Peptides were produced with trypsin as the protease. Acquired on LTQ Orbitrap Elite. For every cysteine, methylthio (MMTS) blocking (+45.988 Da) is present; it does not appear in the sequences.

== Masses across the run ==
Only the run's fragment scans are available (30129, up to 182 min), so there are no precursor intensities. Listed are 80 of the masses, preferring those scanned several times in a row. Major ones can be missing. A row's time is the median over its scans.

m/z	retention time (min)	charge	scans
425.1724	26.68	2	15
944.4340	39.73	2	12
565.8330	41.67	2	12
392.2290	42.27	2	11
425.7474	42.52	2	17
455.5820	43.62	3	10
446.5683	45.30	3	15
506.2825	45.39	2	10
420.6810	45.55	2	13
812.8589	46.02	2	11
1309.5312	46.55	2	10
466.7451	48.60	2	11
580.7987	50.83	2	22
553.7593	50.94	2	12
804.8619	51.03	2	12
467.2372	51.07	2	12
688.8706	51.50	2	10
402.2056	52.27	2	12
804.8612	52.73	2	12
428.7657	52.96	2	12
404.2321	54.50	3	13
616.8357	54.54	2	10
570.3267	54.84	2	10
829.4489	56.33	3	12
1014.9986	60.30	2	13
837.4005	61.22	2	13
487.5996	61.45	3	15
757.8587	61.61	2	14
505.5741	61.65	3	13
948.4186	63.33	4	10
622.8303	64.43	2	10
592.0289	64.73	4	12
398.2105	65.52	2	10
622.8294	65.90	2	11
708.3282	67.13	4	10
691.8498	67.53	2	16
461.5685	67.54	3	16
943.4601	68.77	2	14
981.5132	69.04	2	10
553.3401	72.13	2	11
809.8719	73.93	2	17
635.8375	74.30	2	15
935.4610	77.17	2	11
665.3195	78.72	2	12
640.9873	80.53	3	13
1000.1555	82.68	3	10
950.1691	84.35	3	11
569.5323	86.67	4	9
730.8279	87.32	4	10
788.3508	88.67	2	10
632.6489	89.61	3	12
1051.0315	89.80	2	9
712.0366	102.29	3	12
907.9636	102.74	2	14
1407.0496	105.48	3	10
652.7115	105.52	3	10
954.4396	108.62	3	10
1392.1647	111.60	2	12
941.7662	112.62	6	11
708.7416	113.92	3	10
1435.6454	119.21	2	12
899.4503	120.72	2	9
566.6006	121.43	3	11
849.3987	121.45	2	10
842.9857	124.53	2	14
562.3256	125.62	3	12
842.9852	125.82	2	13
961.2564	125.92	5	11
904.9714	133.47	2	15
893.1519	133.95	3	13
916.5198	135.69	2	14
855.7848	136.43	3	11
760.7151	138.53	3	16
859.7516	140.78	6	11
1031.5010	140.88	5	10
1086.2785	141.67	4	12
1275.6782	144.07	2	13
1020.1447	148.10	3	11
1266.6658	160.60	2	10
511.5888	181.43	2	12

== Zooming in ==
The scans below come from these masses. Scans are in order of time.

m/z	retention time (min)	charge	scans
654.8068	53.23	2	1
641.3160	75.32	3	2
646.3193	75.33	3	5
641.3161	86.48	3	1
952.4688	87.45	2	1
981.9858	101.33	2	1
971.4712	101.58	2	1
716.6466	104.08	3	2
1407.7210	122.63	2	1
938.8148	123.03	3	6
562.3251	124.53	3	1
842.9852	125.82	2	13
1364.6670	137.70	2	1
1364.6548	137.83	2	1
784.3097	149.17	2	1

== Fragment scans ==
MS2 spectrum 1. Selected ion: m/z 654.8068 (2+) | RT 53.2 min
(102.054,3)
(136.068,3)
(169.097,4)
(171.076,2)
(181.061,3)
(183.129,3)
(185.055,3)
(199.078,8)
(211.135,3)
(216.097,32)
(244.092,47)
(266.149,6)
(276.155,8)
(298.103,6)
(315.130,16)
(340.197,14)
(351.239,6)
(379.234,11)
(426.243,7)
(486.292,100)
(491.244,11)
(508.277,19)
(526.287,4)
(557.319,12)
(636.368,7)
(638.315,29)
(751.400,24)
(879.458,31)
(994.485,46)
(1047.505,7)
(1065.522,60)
Annotation: 276.155 (y2), 491.244 (y4), 638.315 (y5), 751.400 (y6), 879.458 (y8), 994.485 (y9), 1065.522 (y10), 244.092 (b2), 315.130 (b3), 1047.505 (y10-18), 298.103 (b3-17), 216.097 (a2), 102.054 (imm. E)
Assignment: NEADGAIFNTEK
Confidence: 99%

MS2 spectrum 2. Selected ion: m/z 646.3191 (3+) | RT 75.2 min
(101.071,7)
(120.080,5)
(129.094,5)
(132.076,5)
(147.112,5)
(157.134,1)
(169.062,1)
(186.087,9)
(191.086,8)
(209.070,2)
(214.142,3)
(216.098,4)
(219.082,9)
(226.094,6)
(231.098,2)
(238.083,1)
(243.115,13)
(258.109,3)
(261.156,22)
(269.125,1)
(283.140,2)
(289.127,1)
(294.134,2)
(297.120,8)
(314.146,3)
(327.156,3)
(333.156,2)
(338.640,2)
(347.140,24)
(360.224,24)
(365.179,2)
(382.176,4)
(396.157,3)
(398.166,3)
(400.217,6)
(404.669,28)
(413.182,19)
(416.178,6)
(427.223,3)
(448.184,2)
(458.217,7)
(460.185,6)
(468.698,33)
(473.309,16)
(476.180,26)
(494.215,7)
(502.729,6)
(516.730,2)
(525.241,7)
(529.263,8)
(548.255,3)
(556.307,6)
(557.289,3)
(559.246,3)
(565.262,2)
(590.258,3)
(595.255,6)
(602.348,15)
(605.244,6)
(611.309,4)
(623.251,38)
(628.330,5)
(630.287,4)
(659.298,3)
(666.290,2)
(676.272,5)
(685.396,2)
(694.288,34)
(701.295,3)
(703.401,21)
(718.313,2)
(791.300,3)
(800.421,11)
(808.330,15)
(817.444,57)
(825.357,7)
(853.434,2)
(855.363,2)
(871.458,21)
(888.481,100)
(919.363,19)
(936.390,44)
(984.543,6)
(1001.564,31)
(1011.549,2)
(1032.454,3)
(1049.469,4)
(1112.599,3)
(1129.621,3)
Annotation: 147.112 (y1), 261.156 (y2), 360.224 (y3), 473.309 (y4), 602.348 (y5), 703.401 (y6), 817.444 (y7), 888.481 (y8), 1001.564 (y9), 1129.621 (y10), 219.082 (b2), 347.140 (b3), 476.180 (b4), 623.251 (b5), 694.288 (b6), 808.330 (b7), 936.390 (b8), 1049.469 (b9), 685.396 (y6-18), 800.421 (y7-17), 400.217 (y7-18^2), 871.458 (y8-17), 984.543 (y9-17), 1112.599 (y10-17), 556.307 (y10-18^2), 283.140 (b3-64), 605.244 (b5-18), 630.287 (b6-64), 676.272 (b6-18), 791.300 (b7-17), 919.363 (b8-17), 1032.454 (b9-17), 191.086 (a2), 448.184 (a4), 595.255 (a5), 666.290 (a6), 186.087 (internal AN), 216.098 (internal NT), 231.098 (internal TE), 258.109 (internal QE), 314.146 (internal ANQ), 333.156 (internal FAN), 416.178 (internal ANTE), 101.071 (imm. Q), 120.080 (imm. F)
Assignment: M[Oxidation]AQEFANQLANTEIVNK
Confidence: 99%

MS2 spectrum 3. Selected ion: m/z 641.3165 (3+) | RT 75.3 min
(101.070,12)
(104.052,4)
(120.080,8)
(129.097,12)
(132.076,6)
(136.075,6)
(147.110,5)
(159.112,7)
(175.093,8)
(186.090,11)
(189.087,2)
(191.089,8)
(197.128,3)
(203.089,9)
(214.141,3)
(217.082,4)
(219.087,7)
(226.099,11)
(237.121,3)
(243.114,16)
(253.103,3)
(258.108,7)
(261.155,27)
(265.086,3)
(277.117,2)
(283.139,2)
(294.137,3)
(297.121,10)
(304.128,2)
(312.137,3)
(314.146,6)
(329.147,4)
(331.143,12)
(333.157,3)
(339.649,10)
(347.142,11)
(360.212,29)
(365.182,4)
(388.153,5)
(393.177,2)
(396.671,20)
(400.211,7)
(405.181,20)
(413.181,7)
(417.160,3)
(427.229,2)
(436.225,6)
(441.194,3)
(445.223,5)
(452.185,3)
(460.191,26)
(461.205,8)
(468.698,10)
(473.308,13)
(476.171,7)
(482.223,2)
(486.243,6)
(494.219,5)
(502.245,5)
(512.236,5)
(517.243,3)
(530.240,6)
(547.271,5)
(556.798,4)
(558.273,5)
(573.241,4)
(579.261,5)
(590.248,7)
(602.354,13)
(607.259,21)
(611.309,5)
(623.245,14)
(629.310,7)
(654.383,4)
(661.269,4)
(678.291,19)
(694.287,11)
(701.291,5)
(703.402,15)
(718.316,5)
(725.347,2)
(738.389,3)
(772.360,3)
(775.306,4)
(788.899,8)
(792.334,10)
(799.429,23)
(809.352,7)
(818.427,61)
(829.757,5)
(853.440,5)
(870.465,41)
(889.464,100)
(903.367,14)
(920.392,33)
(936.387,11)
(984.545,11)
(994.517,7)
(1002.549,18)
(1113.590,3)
Against scan 2, this peptide measures about 15.01 Da lighter. Recurring here: scan 2's y1, y2, y4, y5 and y6.
Annotation: 147.110 (y1), 261.155 (y2), 473.308 (y4), 602.354 (y5), 703.402 (y6), 818.427 (y7), 889.464 (y8), 1002.549 (y9), 203.089 (b2), 331.143 (b3), 460.191 (b4), 607.259 (b5), 678.291 (b6), 792.334 (b7), 920.392 (b8), 436.225 (y8-18^2), 984.545 (y9-18), 1113.590 (y10-17), 556.798 (y10-18^2), 661.269 (b6-17), 775.306 (b7-17), 903.367 (b8-17), 175.093 (a2), 579.261 (a5), 189.087 (internal N[Deamidated]T-28), 217.082 (internal N[Deamidated]T), 258.108 (internal QE), 277.117 (internal EF), 314.146 (internal ANQ), 329.147 (internal AQE), 333.157 (internal FAN), 417.160 (internal AN[Deamidated]TE), 427.229 (internal ANQL), 101.070 (imm. Q), 104.052 (imm. M), 120.080 (imm. F)
Assignment: MAQEFANQLAN[Deamidated]TEIVNK
Confidence: 99%

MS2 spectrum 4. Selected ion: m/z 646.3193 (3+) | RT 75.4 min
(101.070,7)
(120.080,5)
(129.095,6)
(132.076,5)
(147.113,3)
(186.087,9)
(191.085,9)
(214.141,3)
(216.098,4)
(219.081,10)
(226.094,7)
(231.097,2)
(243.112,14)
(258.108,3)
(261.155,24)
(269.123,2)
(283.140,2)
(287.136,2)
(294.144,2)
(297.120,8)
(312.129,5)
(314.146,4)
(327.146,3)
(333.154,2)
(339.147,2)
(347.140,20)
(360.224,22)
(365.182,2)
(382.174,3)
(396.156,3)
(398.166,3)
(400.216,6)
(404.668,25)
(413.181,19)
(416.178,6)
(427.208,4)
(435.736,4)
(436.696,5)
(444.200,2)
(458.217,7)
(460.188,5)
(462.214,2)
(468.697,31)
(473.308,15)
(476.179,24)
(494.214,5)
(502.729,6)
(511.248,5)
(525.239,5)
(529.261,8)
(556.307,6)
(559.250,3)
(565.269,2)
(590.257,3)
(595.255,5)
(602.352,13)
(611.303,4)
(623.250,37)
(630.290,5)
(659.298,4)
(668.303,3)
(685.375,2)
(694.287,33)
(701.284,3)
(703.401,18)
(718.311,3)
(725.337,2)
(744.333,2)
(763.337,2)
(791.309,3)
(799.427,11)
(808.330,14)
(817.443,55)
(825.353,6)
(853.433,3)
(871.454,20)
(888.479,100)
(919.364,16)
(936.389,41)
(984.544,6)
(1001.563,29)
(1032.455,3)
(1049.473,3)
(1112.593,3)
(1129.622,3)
The same precursor as scan 2 and at about the same time. Shared peaks include scan 2's y3, y4, y5, y6, y7, y8, y9 and y10.
Annotation: 147.113 (y1), 261.155 (y2), 360.224 (y3), 473.308 (y4), 602.352 (y5), 703.401 (y6), 817.443 (y7), 888.479 (y8), 1001.563 (y9), 1129.622 (y10), 219.081 (b2), 347.140 (b3), 476.179 (b4), 623.250 (b5), 694.287 (b6), 808.330 (b7), 936.389 (b8), 1049.473 (b9), 799.427 (y7-18), 400.216 (y7-18^2), 871.454 (y8-17), 435.736 (y8-18^2), 984.544 (y9-17), 1112.593 (y10-17), 556.307 (y10-18^2), 283.140 (b3-64), 559.250 (b5-64), 630.290 (b6-64), 744.333 (b7-64), 791.309 (b7-17), 919.364 (b8-17), 1032.455 (b9-17), 191.085 (a2), 595.255 (a5), 186.087 (internal AN), 216.098 (internal NT), 231.097 (internal TE), 258.108 (internal QE), 269.123 (internal ANT-18), 287.136 (internal ANT), 314.146 (internal ANQ), 333.154 (internal FAN), 416.178 (internal ANTE), 101.070 (imm. Q), 120.080 (imm. F)
Assignment: M[Oxidation]AQEFANQLANTEIVNK
Confidence: 99%

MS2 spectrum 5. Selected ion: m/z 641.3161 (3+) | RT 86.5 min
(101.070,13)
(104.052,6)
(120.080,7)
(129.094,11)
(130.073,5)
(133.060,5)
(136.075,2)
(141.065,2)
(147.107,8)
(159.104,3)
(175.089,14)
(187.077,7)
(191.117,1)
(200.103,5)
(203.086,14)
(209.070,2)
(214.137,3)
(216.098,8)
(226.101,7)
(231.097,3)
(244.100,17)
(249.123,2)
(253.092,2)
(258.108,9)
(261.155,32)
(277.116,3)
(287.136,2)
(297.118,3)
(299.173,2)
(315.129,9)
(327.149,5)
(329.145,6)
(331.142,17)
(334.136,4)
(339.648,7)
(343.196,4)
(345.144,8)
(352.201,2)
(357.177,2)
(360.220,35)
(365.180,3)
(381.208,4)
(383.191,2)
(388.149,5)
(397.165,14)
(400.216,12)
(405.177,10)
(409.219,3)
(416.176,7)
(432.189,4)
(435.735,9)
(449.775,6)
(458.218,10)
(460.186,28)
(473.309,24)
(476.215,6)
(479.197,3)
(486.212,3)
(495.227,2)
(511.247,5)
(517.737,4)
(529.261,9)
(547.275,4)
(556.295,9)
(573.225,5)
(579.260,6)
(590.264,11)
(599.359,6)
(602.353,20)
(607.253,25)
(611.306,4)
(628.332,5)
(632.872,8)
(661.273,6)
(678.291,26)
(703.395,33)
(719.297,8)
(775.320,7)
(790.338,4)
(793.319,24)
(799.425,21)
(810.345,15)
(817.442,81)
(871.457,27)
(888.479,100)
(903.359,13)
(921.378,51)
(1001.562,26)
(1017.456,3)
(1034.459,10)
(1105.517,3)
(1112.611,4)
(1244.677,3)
Same precursor as scan 3, but 11 min later. A modification may sit on another residue here, which would move the fragments between the two sites. Recurring here: scan 3's b3, b4, b5, b6, y2, y4, y5 and y6.
Annotation: 261.155 (y2), 360.220 (y3), 473.309 (y4), 602.353 (y5), 703.395 (y6), 352.201 (y6^2), 817.442 (y7), 409.219 (y7^2), 888.479 (y8), 1001.562 (y9), 203.086 (b2), 331.142 (b3), 460.186 (b4), 607.253 (b5), 678.291 (b6), 793.319 (b7), 921.378 (b8), 1034.459 (b9), 343.196 (y3-17), 799.425 (y7-18), 400.216 (y7-18^2), 871.457 (y8-17), 435.735 (y8-18^2), 903.359 (b8-18), 175.089 (a2), 432.189 (a4), 579.260 (a5), 200.103 (internal AQ), 216.098 (internal NT), 231.097 (internal TE), 249.123 (internal EF-28), 258.108 (internal QE), 277.116 (internal EF), 287.136 (internal ANT), 299.173 (internal LAN), 315.129 (internal AN[Deamidated]Q), 329.145 (internal AQE), 357.177 (internal N[Deamidated]QL), 405.177 (internal QEF), 416.176 (internal ANTE), 476.215 (internal AQEF), 101.070 (imm. Q), 104.052 (imm. M), 120.080 (imm. F)
Assignment: MAQEFAN[Deamidated]QLANTEIVNK
Confidence: 95%

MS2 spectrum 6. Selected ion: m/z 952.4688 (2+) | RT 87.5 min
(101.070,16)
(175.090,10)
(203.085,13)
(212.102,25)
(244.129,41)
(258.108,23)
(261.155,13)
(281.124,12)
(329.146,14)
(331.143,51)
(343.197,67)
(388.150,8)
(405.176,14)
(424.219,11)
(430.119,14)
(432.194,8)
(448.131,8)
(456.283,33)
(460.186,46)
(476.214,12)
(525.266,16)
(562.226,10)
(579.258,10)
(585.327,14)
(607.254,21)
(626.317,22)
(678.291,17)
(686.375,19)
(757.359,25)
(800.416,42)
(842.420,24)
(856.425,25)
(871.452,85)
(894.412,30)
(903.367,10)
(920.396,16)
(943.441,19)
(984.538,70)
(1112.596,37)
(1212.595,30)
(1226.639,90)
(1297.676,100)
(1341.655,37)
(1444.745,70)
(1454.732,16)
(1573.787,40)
Against scan 5, the neutral mass is about 18.00 Da lighter. Shared peaks include scan 5's b2, b3, b4, b5 and b6.
Annotation: 244.129 (y2), 343.197 (y3), 456.283 (y4), 585.327 (y5), 686.375 (y6), 800.416 (y7), 871.452 (y8), 984.538 (y9), 1112.596 (y10), 1226.639 (y11), 1297.676 (y12), 1444.745 (y13), 1573.787 (y14), 203.085 (b2), 331.143 (b3), 460.186 (b4), 607.254 (b5), 678.291 (b6), 920.396 (b8), 842.420 (y15-18^2), 903.367 (b8-17), 175.090 (a2), 432.194 (a4), 579.258 (a5), 258.108 (internal QE), 329.146 (internal AQE), 405.176 (internal QEF), 476.214 (internal AQEF), 101.070 (imm. Q)
Assignment: MAQEFANQLANTEIVN[Ammonia-loss]K
Confidence: 65%

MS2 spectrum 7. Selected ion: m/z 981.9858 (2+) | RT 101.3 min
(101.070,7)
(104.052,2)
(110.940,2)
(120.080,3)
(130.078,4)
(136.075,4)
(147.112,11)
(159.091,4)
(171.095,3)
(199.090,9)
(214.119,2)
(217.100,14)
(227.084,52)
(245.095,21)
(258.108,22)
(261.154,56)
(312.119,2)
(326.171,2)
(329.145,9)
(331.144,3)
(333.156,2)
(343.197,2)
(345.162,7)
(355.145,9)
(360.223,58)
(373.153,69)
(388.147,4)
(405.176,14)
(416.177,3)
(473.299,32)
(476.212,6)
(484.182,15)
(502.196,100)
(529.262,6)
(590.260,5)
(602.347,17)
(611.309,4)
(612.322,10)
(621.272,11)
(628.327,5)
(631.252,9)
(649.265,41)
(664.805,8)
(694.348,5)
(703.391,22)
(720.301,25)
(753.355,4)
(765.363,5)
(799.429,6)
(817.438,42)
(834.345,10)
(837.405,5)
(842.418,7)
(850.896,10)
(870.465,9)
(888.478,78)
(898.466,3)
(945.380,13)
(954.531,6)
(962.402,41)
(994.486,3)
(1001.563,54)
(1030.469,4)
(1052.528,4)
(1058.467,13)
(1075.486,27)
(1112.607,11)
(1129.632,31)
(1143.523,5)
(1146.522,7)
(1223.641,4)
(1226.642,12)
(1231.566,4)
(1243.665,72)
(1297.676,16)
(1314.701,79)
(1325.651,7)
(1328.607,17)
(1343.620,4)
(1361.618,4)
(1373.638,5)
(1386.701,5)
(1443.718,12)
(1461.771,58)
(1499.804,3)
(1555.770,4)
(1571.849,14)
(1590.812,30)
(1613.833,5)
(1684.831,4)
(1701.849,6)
Annotation: 147.112 (y1), 261.154 (y2), 360.223 (y3), 602.347 (y5), 703.391 (y6), 817.438 (y7), 888.478 (y8), 1001.563 (y9), 1243.665 (y11), 1314.701 (y12), 1461.771 (y13), 1590.812 (y14), 245.095 (b2), 373.153 (b3), 502.196 (b4), 649.265 (b5), 720.301 (b6), 834.345 (b7), 962.402 (b8), 1075.486 (b9), 1146.522 (b10), 1361.618 (b12), 343.197 (y3-17), 799.429 (y7-18), 870.465 (y8-18), 1226.642 (y11-17), 1297.676 (y12-17), 1701.849 (y15-17), 227.084 (b2-18), 355.145 (b3-18), 484.182 (b4-18), 631.252 (b5-18), 945.380 (b8-17), 1058.467 (b9-17), 217.100 (a2), 345.162 (a3), 621.272 (a5), 214.119 (internal VN), 258.108 (internal QE), 329.145 (internal AQE), 333.156 (internal FAN), 405.176 (internal QEF), 416.177 (internal ANTE), 476.212 (internal AQEF), 101.070 (imm. Q), 104.052 (imm. M), 120.080 (imm. F)
Assignment: [Delta:H(2)C(2)]-M[Oxidation]AQEFANQLANTEIVNK
Confidence: 40%

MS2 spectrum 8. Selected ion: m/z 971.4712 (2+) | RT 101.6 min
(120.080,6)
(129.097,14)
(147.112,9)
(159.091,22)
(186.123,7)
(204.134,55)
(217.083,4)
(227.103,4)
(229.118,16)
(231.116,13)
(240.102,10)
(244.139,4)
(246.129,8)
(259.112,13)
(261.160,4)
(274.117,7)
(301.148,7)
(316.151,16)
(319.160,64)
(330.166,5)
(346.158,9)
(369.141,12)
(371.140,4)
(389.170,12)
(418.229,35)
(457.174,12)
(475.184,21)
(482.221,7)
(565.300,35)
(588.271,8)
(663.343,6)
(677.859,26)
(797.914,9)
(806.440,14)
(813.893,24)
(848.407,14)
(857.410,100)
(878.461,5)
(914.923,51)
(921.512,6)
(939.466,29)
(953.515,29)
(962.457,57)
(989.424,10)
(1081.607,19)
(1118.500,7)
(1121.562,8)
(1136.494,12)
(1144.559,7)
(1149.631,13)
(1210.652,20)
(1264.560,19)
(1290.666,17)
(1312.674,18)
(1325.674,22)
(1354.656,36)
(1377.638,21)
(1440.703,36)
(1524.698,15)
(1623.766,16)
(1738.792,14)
Annotation: 147.112 (y1), 204.134 (y2), 319.160 (y3), 418.229 (y4), 565.300 (y5), 806.440 (y7), 953.515 (y8), 1081.607 (y9), 1210.652 (y10), 1325.674 (y11), 663.343 (y11^2), 1440.703 (y12), 813.893 (y13^2), 857.410 (y14^2), 914.923 (y15^2), 229.118 (b2), 316.151 (b3), 989.424 (b8), 1136.494 (b9), 1264.560 (b10), 1377.638 (b11), 1524.698 (b12), 1623.766 (b13), 1738.792 (b14), 186.123 (y2-18), 301.148 (y3-18), 848.407 (y14-18^2), 962.457 (p-18^2), 261.160 (internal LF), 274.117 (internal SW), 120.080 (imm. F), 159.091 (imm. W)
Assignment: IDSWDDEKFQLFVDGK
Confidence: 90%

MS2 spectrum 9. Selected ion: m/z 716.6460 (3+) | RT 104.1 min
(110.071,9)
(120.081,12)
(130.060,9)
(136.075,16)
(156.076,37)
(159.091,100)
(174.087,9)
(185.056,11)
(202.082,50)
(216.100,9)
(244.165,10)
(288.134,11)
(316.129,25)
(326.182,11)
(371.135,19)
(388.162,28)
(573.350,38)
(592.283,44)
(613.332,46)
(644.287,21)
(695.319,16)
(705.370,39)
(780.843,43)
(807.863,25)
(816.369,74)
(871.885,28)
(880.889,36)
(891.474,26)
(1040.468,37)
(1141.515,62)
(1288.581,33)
Annotation: 156.076 (y1), 326.182 (y3), 592.283 (y5), 705.370 (y6), 891.474 (y8), 1040.468 (y9), 1141.515 (y10), 1288.581 (y11), 695.319 (y12^2), 780.843 (y14^2), 816.369 (y15^2), 880.889 (y16^2), 202.082 (b2), 388.162 (b3), 807.863 (y15-17^2), 871.885 (y16-18^2), 185.056 (b2-17), 371.135 (b3-17), 174.087 (a2), 216.100 (internal NT), 288.134 (internal WE-28), 316.129 (internal WE), 110.071 (imm. H), 120.081 (imm. F), 159.091 (imm. W)
Assignment: SNWEAGNTFTCSVLHEGLH
Confidence: 99%

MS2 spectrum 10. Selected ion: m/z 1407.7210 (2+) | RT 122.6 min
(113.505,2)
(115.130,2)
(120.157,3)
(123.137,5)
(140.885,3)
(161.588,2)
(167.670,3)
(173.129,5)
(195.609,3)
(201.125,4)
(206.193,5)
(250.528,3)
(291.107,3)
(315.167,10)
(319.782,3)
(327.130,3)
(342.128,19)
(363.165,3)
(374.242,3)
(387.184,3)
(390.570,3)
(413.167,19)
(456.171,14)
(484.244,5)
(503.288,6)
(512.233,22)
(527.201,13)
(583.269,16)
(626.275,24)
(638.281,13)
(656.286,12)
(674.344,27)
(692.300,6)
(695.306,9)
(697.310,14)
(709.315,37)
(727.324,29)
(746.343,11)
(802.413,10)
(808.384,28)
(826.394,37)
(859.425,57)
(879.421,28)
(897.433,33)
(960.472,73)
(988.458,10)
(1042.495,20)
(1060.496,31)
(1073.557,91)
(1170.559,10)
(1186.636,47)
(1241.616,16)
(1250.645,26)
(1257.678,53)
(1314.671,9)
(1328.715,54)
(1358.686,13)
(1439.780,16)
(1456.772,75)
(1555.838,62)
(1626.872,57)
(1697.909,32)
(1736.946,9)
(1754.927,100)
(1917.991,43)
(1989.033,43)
Annotation: 374.242 (y3), 503.288 (y4), 674.344 (y6), 802.413 (y7), 859.425 (y8), 960.472 (y9), 1073.557 (y10), 1186.636 (y11), 1257.678 (y12), 1328.715 (y13), 1456.772 (y14), 1555.838 (y15), 1626.872 (y16), 1697.909 (y17), 1754.927 (y18), 1917.991 (y19), 1989.033 (y20), 1250.645 (y25^2), 201.125 (b2), 315.167 (b3), 656.286 (b6), 727.324 (b7), 826.394 (b8), 897.433 (b9), 1060.496 (b10), 1736.946 (y18-18), 1241.616 (y25-18^2), 638.281 (b6-18), 709.315 (b7-18), 808.384 (b8-18), 879.421 (b9-18), 1042.495 (b10-18), 1170.559 (b12-18), 173.129 (a2), 327.130 (internal NPD), 342.128 (internal PDE), 363.165 (internal AYGA), 413.167 (internal PDEA), 456.171 (internal NPDE), 512.233 (internal PDEAV), 583.269 (internal PDEAVA)
Assignment: SINPDEAVAYGAAVQAAILTGQGNEQVK
Confidence: 99%

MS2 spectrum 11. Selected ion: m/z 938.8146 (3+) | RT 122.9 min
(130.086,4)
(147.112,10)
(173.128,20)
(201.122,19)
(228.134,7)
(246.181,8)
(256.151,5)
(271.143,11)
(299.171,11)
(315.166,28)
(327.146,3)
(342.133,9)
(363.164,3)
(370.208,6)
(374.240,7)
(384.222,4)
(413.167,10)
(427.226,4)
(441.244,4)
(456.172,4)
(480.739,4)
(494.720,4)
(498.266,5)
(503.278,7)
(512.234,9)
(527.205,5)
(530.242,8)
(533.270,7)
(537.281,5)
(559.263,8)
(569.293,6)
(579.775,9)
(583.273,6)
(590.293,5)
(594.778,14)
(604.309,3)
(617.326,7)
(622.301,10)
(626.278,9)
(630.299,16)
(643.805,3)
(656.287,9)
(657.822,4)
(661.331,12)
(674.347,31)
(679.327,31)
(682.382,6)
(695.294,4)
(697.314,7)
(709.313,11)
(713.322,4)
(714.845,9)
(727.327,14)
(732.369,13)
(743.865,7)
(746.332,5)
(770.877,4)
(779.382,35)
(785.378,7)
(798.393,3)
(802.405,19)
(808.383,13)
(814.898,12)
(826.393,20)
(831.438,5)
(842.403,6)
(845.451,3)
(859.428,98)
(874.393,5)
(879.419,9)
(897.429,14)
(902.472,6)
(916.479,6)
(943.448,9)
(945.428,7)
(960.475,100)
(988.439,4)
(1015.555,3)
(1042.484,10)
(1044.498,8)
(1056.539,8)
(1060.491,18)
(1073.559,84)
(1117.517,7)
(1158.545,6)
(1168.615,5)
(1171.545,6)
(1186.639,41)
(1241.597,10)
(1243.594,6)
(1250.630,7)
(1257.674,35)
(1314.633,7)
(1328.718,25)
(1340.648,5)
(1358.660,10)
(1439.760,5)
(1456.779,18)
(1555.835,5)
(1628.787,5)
The same neutral mass as scan 10, in a different charge state and at about the same time. Shared peaks include that scan's y9, y10, y11, y12, y13, y14, y15 and y25^2.
Annotation: 147.112 (y1), 246.181 (y2), 374.240 (y3), 503.278 (y4), 617.326 (y5), 674.347 (y6), 802.405 (y7), 859.428 (y8), 960.475 (y9), 480.739 (y9^2), 1073.559 (y10), 537.281 (y10^2), 1186.639 (y11), 1257.674 (y12), 1328.718 (y13), 1456.779 (y14), 1555.835 (y15), 1250.630 (y25^2), 201.122 (b2), 315.166 (b3), 656.287 (b6), 727.327 (b7), 826.393 (b8), 897.429 (b9), 1060.491 (b10), 1117.517 (b11), 1358.660 (b14), 1628.787 (b17), 130.086 (y1-17), 785.378 (y7-17), 842.403 (y8-17), 943.448 (y9-17), 1056.539 (y10-17), 1168.615 (y11-18), 1439.760 (y14-17), 709.313 (b7-18), 808.383 (b8-18), 879.419 (b9-18), 1042.484 (b10-18), 1340.648 (b14-18), 173.128 (a2), 798.393 (a8), 228.134 (internal IN), 299.171 (internal AVQ), 363.164 (internal AYGA), 370.208 (internal AAVQ), 384.222 (internal QAAI), 413.167 (internal PDEA), 456.172 (internal NPDE), 512.234 (internal PDEAV), 583.273 (internal PDEAVA)
Assignment: SINPDEAVAYGAAVQAAILTGQGNEQVK
Confidence: 99%

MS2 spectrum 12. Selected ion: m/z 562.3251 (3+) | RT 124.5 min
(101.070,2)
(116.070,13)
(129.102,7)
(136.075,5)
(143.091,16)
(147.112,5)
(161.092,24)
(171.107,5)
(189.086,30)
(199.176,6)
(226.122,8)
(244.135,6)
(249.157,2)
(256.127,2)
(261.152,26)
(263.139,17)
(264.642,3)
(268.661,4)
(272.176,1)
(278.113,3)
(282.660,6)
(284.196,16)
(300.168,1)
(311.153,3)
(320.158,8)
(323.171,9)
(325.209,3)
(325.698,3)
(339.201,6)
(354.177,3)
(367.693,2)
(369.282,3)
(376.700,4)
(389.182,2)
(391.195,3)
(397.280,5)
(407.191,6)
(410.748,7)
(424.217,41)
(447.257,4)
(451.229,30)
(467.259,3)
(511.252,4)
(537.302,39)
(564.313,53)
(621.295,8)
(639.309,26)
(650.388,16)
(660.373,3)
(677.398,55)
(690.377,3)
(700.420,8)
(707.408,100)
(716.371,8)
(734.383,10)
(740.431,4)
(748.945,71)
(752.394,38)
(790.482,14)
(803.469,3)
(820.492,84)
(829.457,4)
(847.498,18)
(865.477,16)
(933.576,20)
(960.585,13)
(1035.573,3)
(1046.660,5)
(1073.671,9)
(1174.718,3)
Annotation: 147.112 (y1), 261.152 (y2), 424.217 (y3), 537.302 (y4), 650.388 (y5), 325.698 (y5^2), 707.408 (y6), 820.492 (y7), 410.748 (y7^2), 933.576 (y8), 1046.660 (y9), 1174.718 (y10), 700.420 (y12^2), 748.945 (y13^2), 189.086 (b2), 511.252 (b5), 639.309 (b6), 752.394 (b7), 865.477 (b8), 1035.573 (b10), 129.102 (y1-18), 407.191 (y3-17), 690.377 (y6-17), 803.469 (y7-17), 740.431 (y13-17^2), 621.295 (b6-18), 734.383 (b7-18), 161.092 (a2), 278.113 (internal YN), 284.196 (internal ILG), 323.171 (internal PPQ), 354.177 (internal PQQ), 391.195 (internal IYN), 397.280 (internal LILG), 447.257 (internal GIIY), 451.229 (internal PPQQ), 467.259 (internal PQQL), 564.313 (internal PPQQL), 677.398 (internal PPQQLI), 101.070 (imm. Q), 136.075 (imm. Y)
Assignment: STPPQQLILGIIYNK
Confidence: 99%

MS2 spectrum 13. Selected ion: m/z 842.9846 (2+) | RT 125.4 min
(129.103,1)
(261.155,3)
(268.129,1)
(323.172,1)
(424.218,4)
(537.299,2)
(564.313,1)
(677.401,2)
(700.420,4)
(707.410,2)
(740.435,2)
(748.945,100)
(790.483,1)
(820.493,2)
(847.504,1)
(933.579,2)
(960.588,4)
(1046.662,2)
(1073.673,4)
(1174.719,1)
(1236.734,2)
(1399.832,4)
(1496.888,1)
The same neutral mass as scan 12, at another charge. Recurring here: that scan's y4, y6, y7, y8, y9, y10, y12^2 and y13^2.
Annotation: 261.155 (y2), 424.218 (y3), 537.299 (y4), 707.410 (y6), 820.493 (y7), 933.579 (y8), 1046.662 (y9), 1174.719 (y10), 1399.832 (y12), 700.420 (y12^2), 1496.888 (y13), 748.945 (y13^2), 129.103 (y1-18), 740.435 (y13-17^2), 268.129 (b3-18), 323.172 (internal PPQ), 564.313 (internal PPQQL), 677.401 (internal PPQQLI)
Assignment: STPPQQLILGIIYNK
Confidence: 99%

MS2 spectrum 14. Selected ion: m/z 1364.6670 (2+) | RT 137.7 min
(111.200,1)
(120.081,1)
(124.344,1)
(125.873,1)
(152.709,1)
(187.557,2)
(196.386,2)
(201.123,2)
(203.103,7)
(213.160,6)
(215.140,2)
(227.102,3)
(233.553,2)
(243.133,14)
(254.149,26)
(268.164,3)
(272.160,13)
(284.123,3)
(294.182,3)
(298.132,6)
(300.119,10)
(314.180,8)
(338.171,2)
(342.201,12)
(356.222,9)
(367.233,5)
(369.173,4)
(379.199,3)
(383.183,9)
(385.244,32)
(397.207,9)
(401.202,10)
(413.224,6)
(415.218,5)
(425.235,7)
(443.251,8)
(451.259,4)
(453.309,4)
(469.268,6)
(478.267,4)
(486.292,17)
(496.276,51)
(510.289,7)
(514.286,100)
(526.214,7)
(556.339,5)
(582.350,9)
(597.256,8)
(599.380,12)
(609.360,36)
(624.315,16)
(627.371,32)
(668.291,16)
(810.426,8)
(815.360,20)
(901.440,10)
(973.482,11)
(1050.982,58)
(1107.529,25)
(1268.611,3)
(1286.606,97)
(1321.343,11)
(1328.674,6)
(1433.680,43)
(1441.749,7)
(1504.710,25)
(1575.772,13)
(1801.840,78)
Annotation: 294.182 (y2), 624.315 (y5), 810.426 (y7), 973.482 (y8), 1286.606 (y11), 1433.680 (y12), 1504.710 (y13), 1575.772 (y14), 1801.840 (y16), 901.440 (y16^2), 1050.982 (y19^2), 1107.529 (y20^2), 272.160 (b3), 385.244 (b4), 514.286 (b5), 627.371 (b6), 1441.749 (b14), 1268.611 (y11-18), 254.149 (b3-18), 367.233 (b4-18), 496.276 (b5-18), 609.360 (b6-18), 486.292 (a5), 599.380 (a6), 201.123 (internal TV), 213.160 (internal VL), 215.140 (internal LE-28), 227.102 (internal PE), 243.133 (internal LE), 300.119 (internal PSD), 342.201 (internal VLE), 443.251 (internal TVLE), 526.214 (internal PSDPE), 597.256 (internal PSDPEA), 120.081 (imm. F)
Assignment: ATVLEIPSDPEAAFPSEYSVSGWFK as its M+1 isotope
Confidence: 99%

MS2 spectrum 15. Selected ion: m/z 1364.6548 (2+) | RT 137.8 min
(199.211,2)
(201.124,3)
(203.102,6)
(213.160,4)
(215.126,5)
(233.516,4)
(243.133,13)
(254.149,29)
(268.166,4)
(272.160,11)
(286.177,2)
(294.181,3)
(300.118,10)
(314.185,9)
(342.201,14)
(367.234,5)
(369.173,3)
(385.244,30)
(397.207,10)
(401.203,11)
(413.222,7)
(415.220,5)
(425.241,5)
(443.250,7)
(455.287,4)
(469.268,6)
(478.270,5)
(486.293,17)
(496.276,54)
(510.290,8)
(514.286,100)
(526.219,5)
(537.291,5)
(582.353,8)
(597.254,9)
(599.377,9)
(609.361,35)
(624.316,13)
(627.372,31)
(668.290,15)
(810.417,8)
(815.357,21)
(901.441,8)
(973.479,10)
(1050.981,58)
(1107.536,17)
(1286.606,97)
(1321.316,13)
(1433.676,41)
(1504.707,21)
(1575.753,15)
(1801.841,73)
Annotation: 294.181 (y2), 624.316 (y5), 810.417 (y7), 973.479 (y8), 1286.606 (y11), 1433.676 (y12), 1504.707 (y13), 1575.753 (y14), 1801.841 (y16), 1050.981 (y19^2), 1107.536 (y20^2), 272.160 (b3), 385.244 (b4), 514.286 (b5), 627.372 (b6), 254.149 (b3-18), 367.234 (b4-18), 496.276 (b5-18), 609.361 (b6-18), 486.293 (a5), 599.377 (a6), 201.124 (internal TV), 213.160 (internal VL), 243.133 (internal LE), 300.118 (internal PSD), 342.201 (internal VLE), 443.250 (internal TVLE), 455.287 (internal VLEI), 526.219 (internal PSDPE), 597.254 (internal PSDPEA)
Assignment: ATVLEIPSDPEAAFPSEYSVSGWFK as its M+1 isotope
Confidence: 90%

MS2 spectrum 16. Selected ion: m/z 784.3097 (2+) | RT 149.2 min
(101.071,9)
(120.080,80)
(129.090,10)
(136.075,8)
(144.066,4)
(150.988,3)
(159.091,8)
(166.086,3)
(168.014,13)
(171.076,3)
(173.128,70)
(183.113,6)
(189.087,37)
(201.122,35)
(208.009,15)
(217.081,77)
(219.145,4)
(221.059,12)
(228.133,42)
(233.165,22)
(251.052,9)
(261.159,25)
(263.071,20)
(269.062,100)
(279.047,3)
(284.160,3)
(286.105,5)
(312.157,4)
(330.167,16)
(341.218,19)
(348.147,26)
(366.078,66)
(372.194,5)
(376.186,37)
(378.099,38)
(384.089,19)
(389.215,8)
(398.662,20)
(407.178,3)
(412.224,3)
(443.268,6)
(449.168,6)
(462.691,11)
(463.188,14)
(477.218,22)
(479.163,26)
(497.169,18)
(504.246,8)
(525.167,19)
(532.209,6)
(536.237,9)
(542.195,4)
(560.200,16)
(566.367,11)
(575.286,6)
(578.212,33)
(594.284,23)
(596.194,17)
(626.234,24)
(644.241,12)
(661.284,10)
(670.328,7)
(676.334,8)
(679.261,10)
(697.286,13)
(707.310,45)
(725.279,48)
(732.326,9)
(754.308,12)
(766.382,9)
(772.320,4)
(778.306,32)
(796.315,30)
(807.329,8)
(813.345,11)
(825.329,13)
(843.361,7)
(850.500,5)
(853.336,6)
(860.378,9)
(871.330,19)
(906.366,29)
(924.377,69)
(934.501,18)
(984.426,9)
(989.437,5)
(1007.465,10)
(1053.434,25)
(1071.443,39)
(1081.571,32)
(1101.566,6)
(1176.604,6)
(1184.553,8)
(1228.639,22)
Annotation: 168.014 (y1), 269.062 (y2), 384.089 (y3), 497.169 (y4), 644.241 (y5), 201.122 (b2), 463.188 (b4), 578.212 (b5), 725.279 (b6), 796.315 (b7), 924.377 (b8), 1071.443 (b9), 251.052 (y2-18), 366.078 (y3-18), 479.163 (y4-18), 626.234 (y5-18), 825.329 (y7-18), 183.113 (b2-18), 284.160 (b3-64), 560.200 (b5-18), 661.284 (b6-64), 778.306 (b7-18), 860.378 (b8-64), 906.366 (b8-18), 1053.434 (b9-18), 173.128 (a2), 697.286 (a6), 189.087 (internal DT-28), 217.081 (internal DT), 233.165 (internal FL-28), 261.159 (internal FL), 263.071 (internal M[Oxidation]D), 312.157 (internal LDT-18), 330.167 (internal LDT), 376.186 (internal FLD), 378.099 (internal M[Oxidation]DD), 389.215 (internal QFL), 449.168 (internal DDFA), 504.246 (internal QFLD), 525.167 (internal M[Oxidation]DDF), 101.071 (imm. Q), 120.080 (imm. F)
Assignment: TVM[Oxidation]DDFAQFLDTC
Confidence: 99%

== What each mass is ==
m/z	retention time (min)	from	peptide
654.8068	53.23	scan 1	NEADGAIFNTEK
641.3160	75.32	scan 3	MAQEFANQLAN[Deamidated]TEIVNK
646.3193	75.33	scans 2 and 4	M[Oxidation]AQEFANQLANTEIVNK
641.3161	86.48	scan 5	MAQEFAN[Deamidated]QLANTEIVNK
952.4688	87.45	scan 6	MAQEFANQLANTEIVN[Ammonia-loss]K (uncertain)
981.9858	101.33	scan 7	[Delta:H(2)C(2)]-M[Oxidation]AQEFANQLANTEIVNK (only a guess)
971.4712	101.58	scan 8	IDSWDDEKFQLFVDGK
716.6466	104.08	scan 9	SNWEAGNTFTCSVLHEGLH
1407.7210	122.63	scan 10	SINPDEAVAYGAAVQAAILTGQGNEQVK
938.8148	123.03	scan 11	SINPDEAVAYGAAVQAAILTGQGNEQVK
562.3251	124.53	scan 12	STPPQQLILGIIYNK
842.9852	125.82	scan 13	STPPQQLILGIIYNK
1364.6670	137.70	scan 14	ATVLEIPSDPEAAFPSEYSVSGWFK as its M+1 isotope
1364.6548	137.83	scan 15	ATVLEIPSDPEAAFPSEYSVSGWFK as its M+1 isotope
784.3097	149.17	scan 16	TVM[Oxidation]DDFAQFLDTC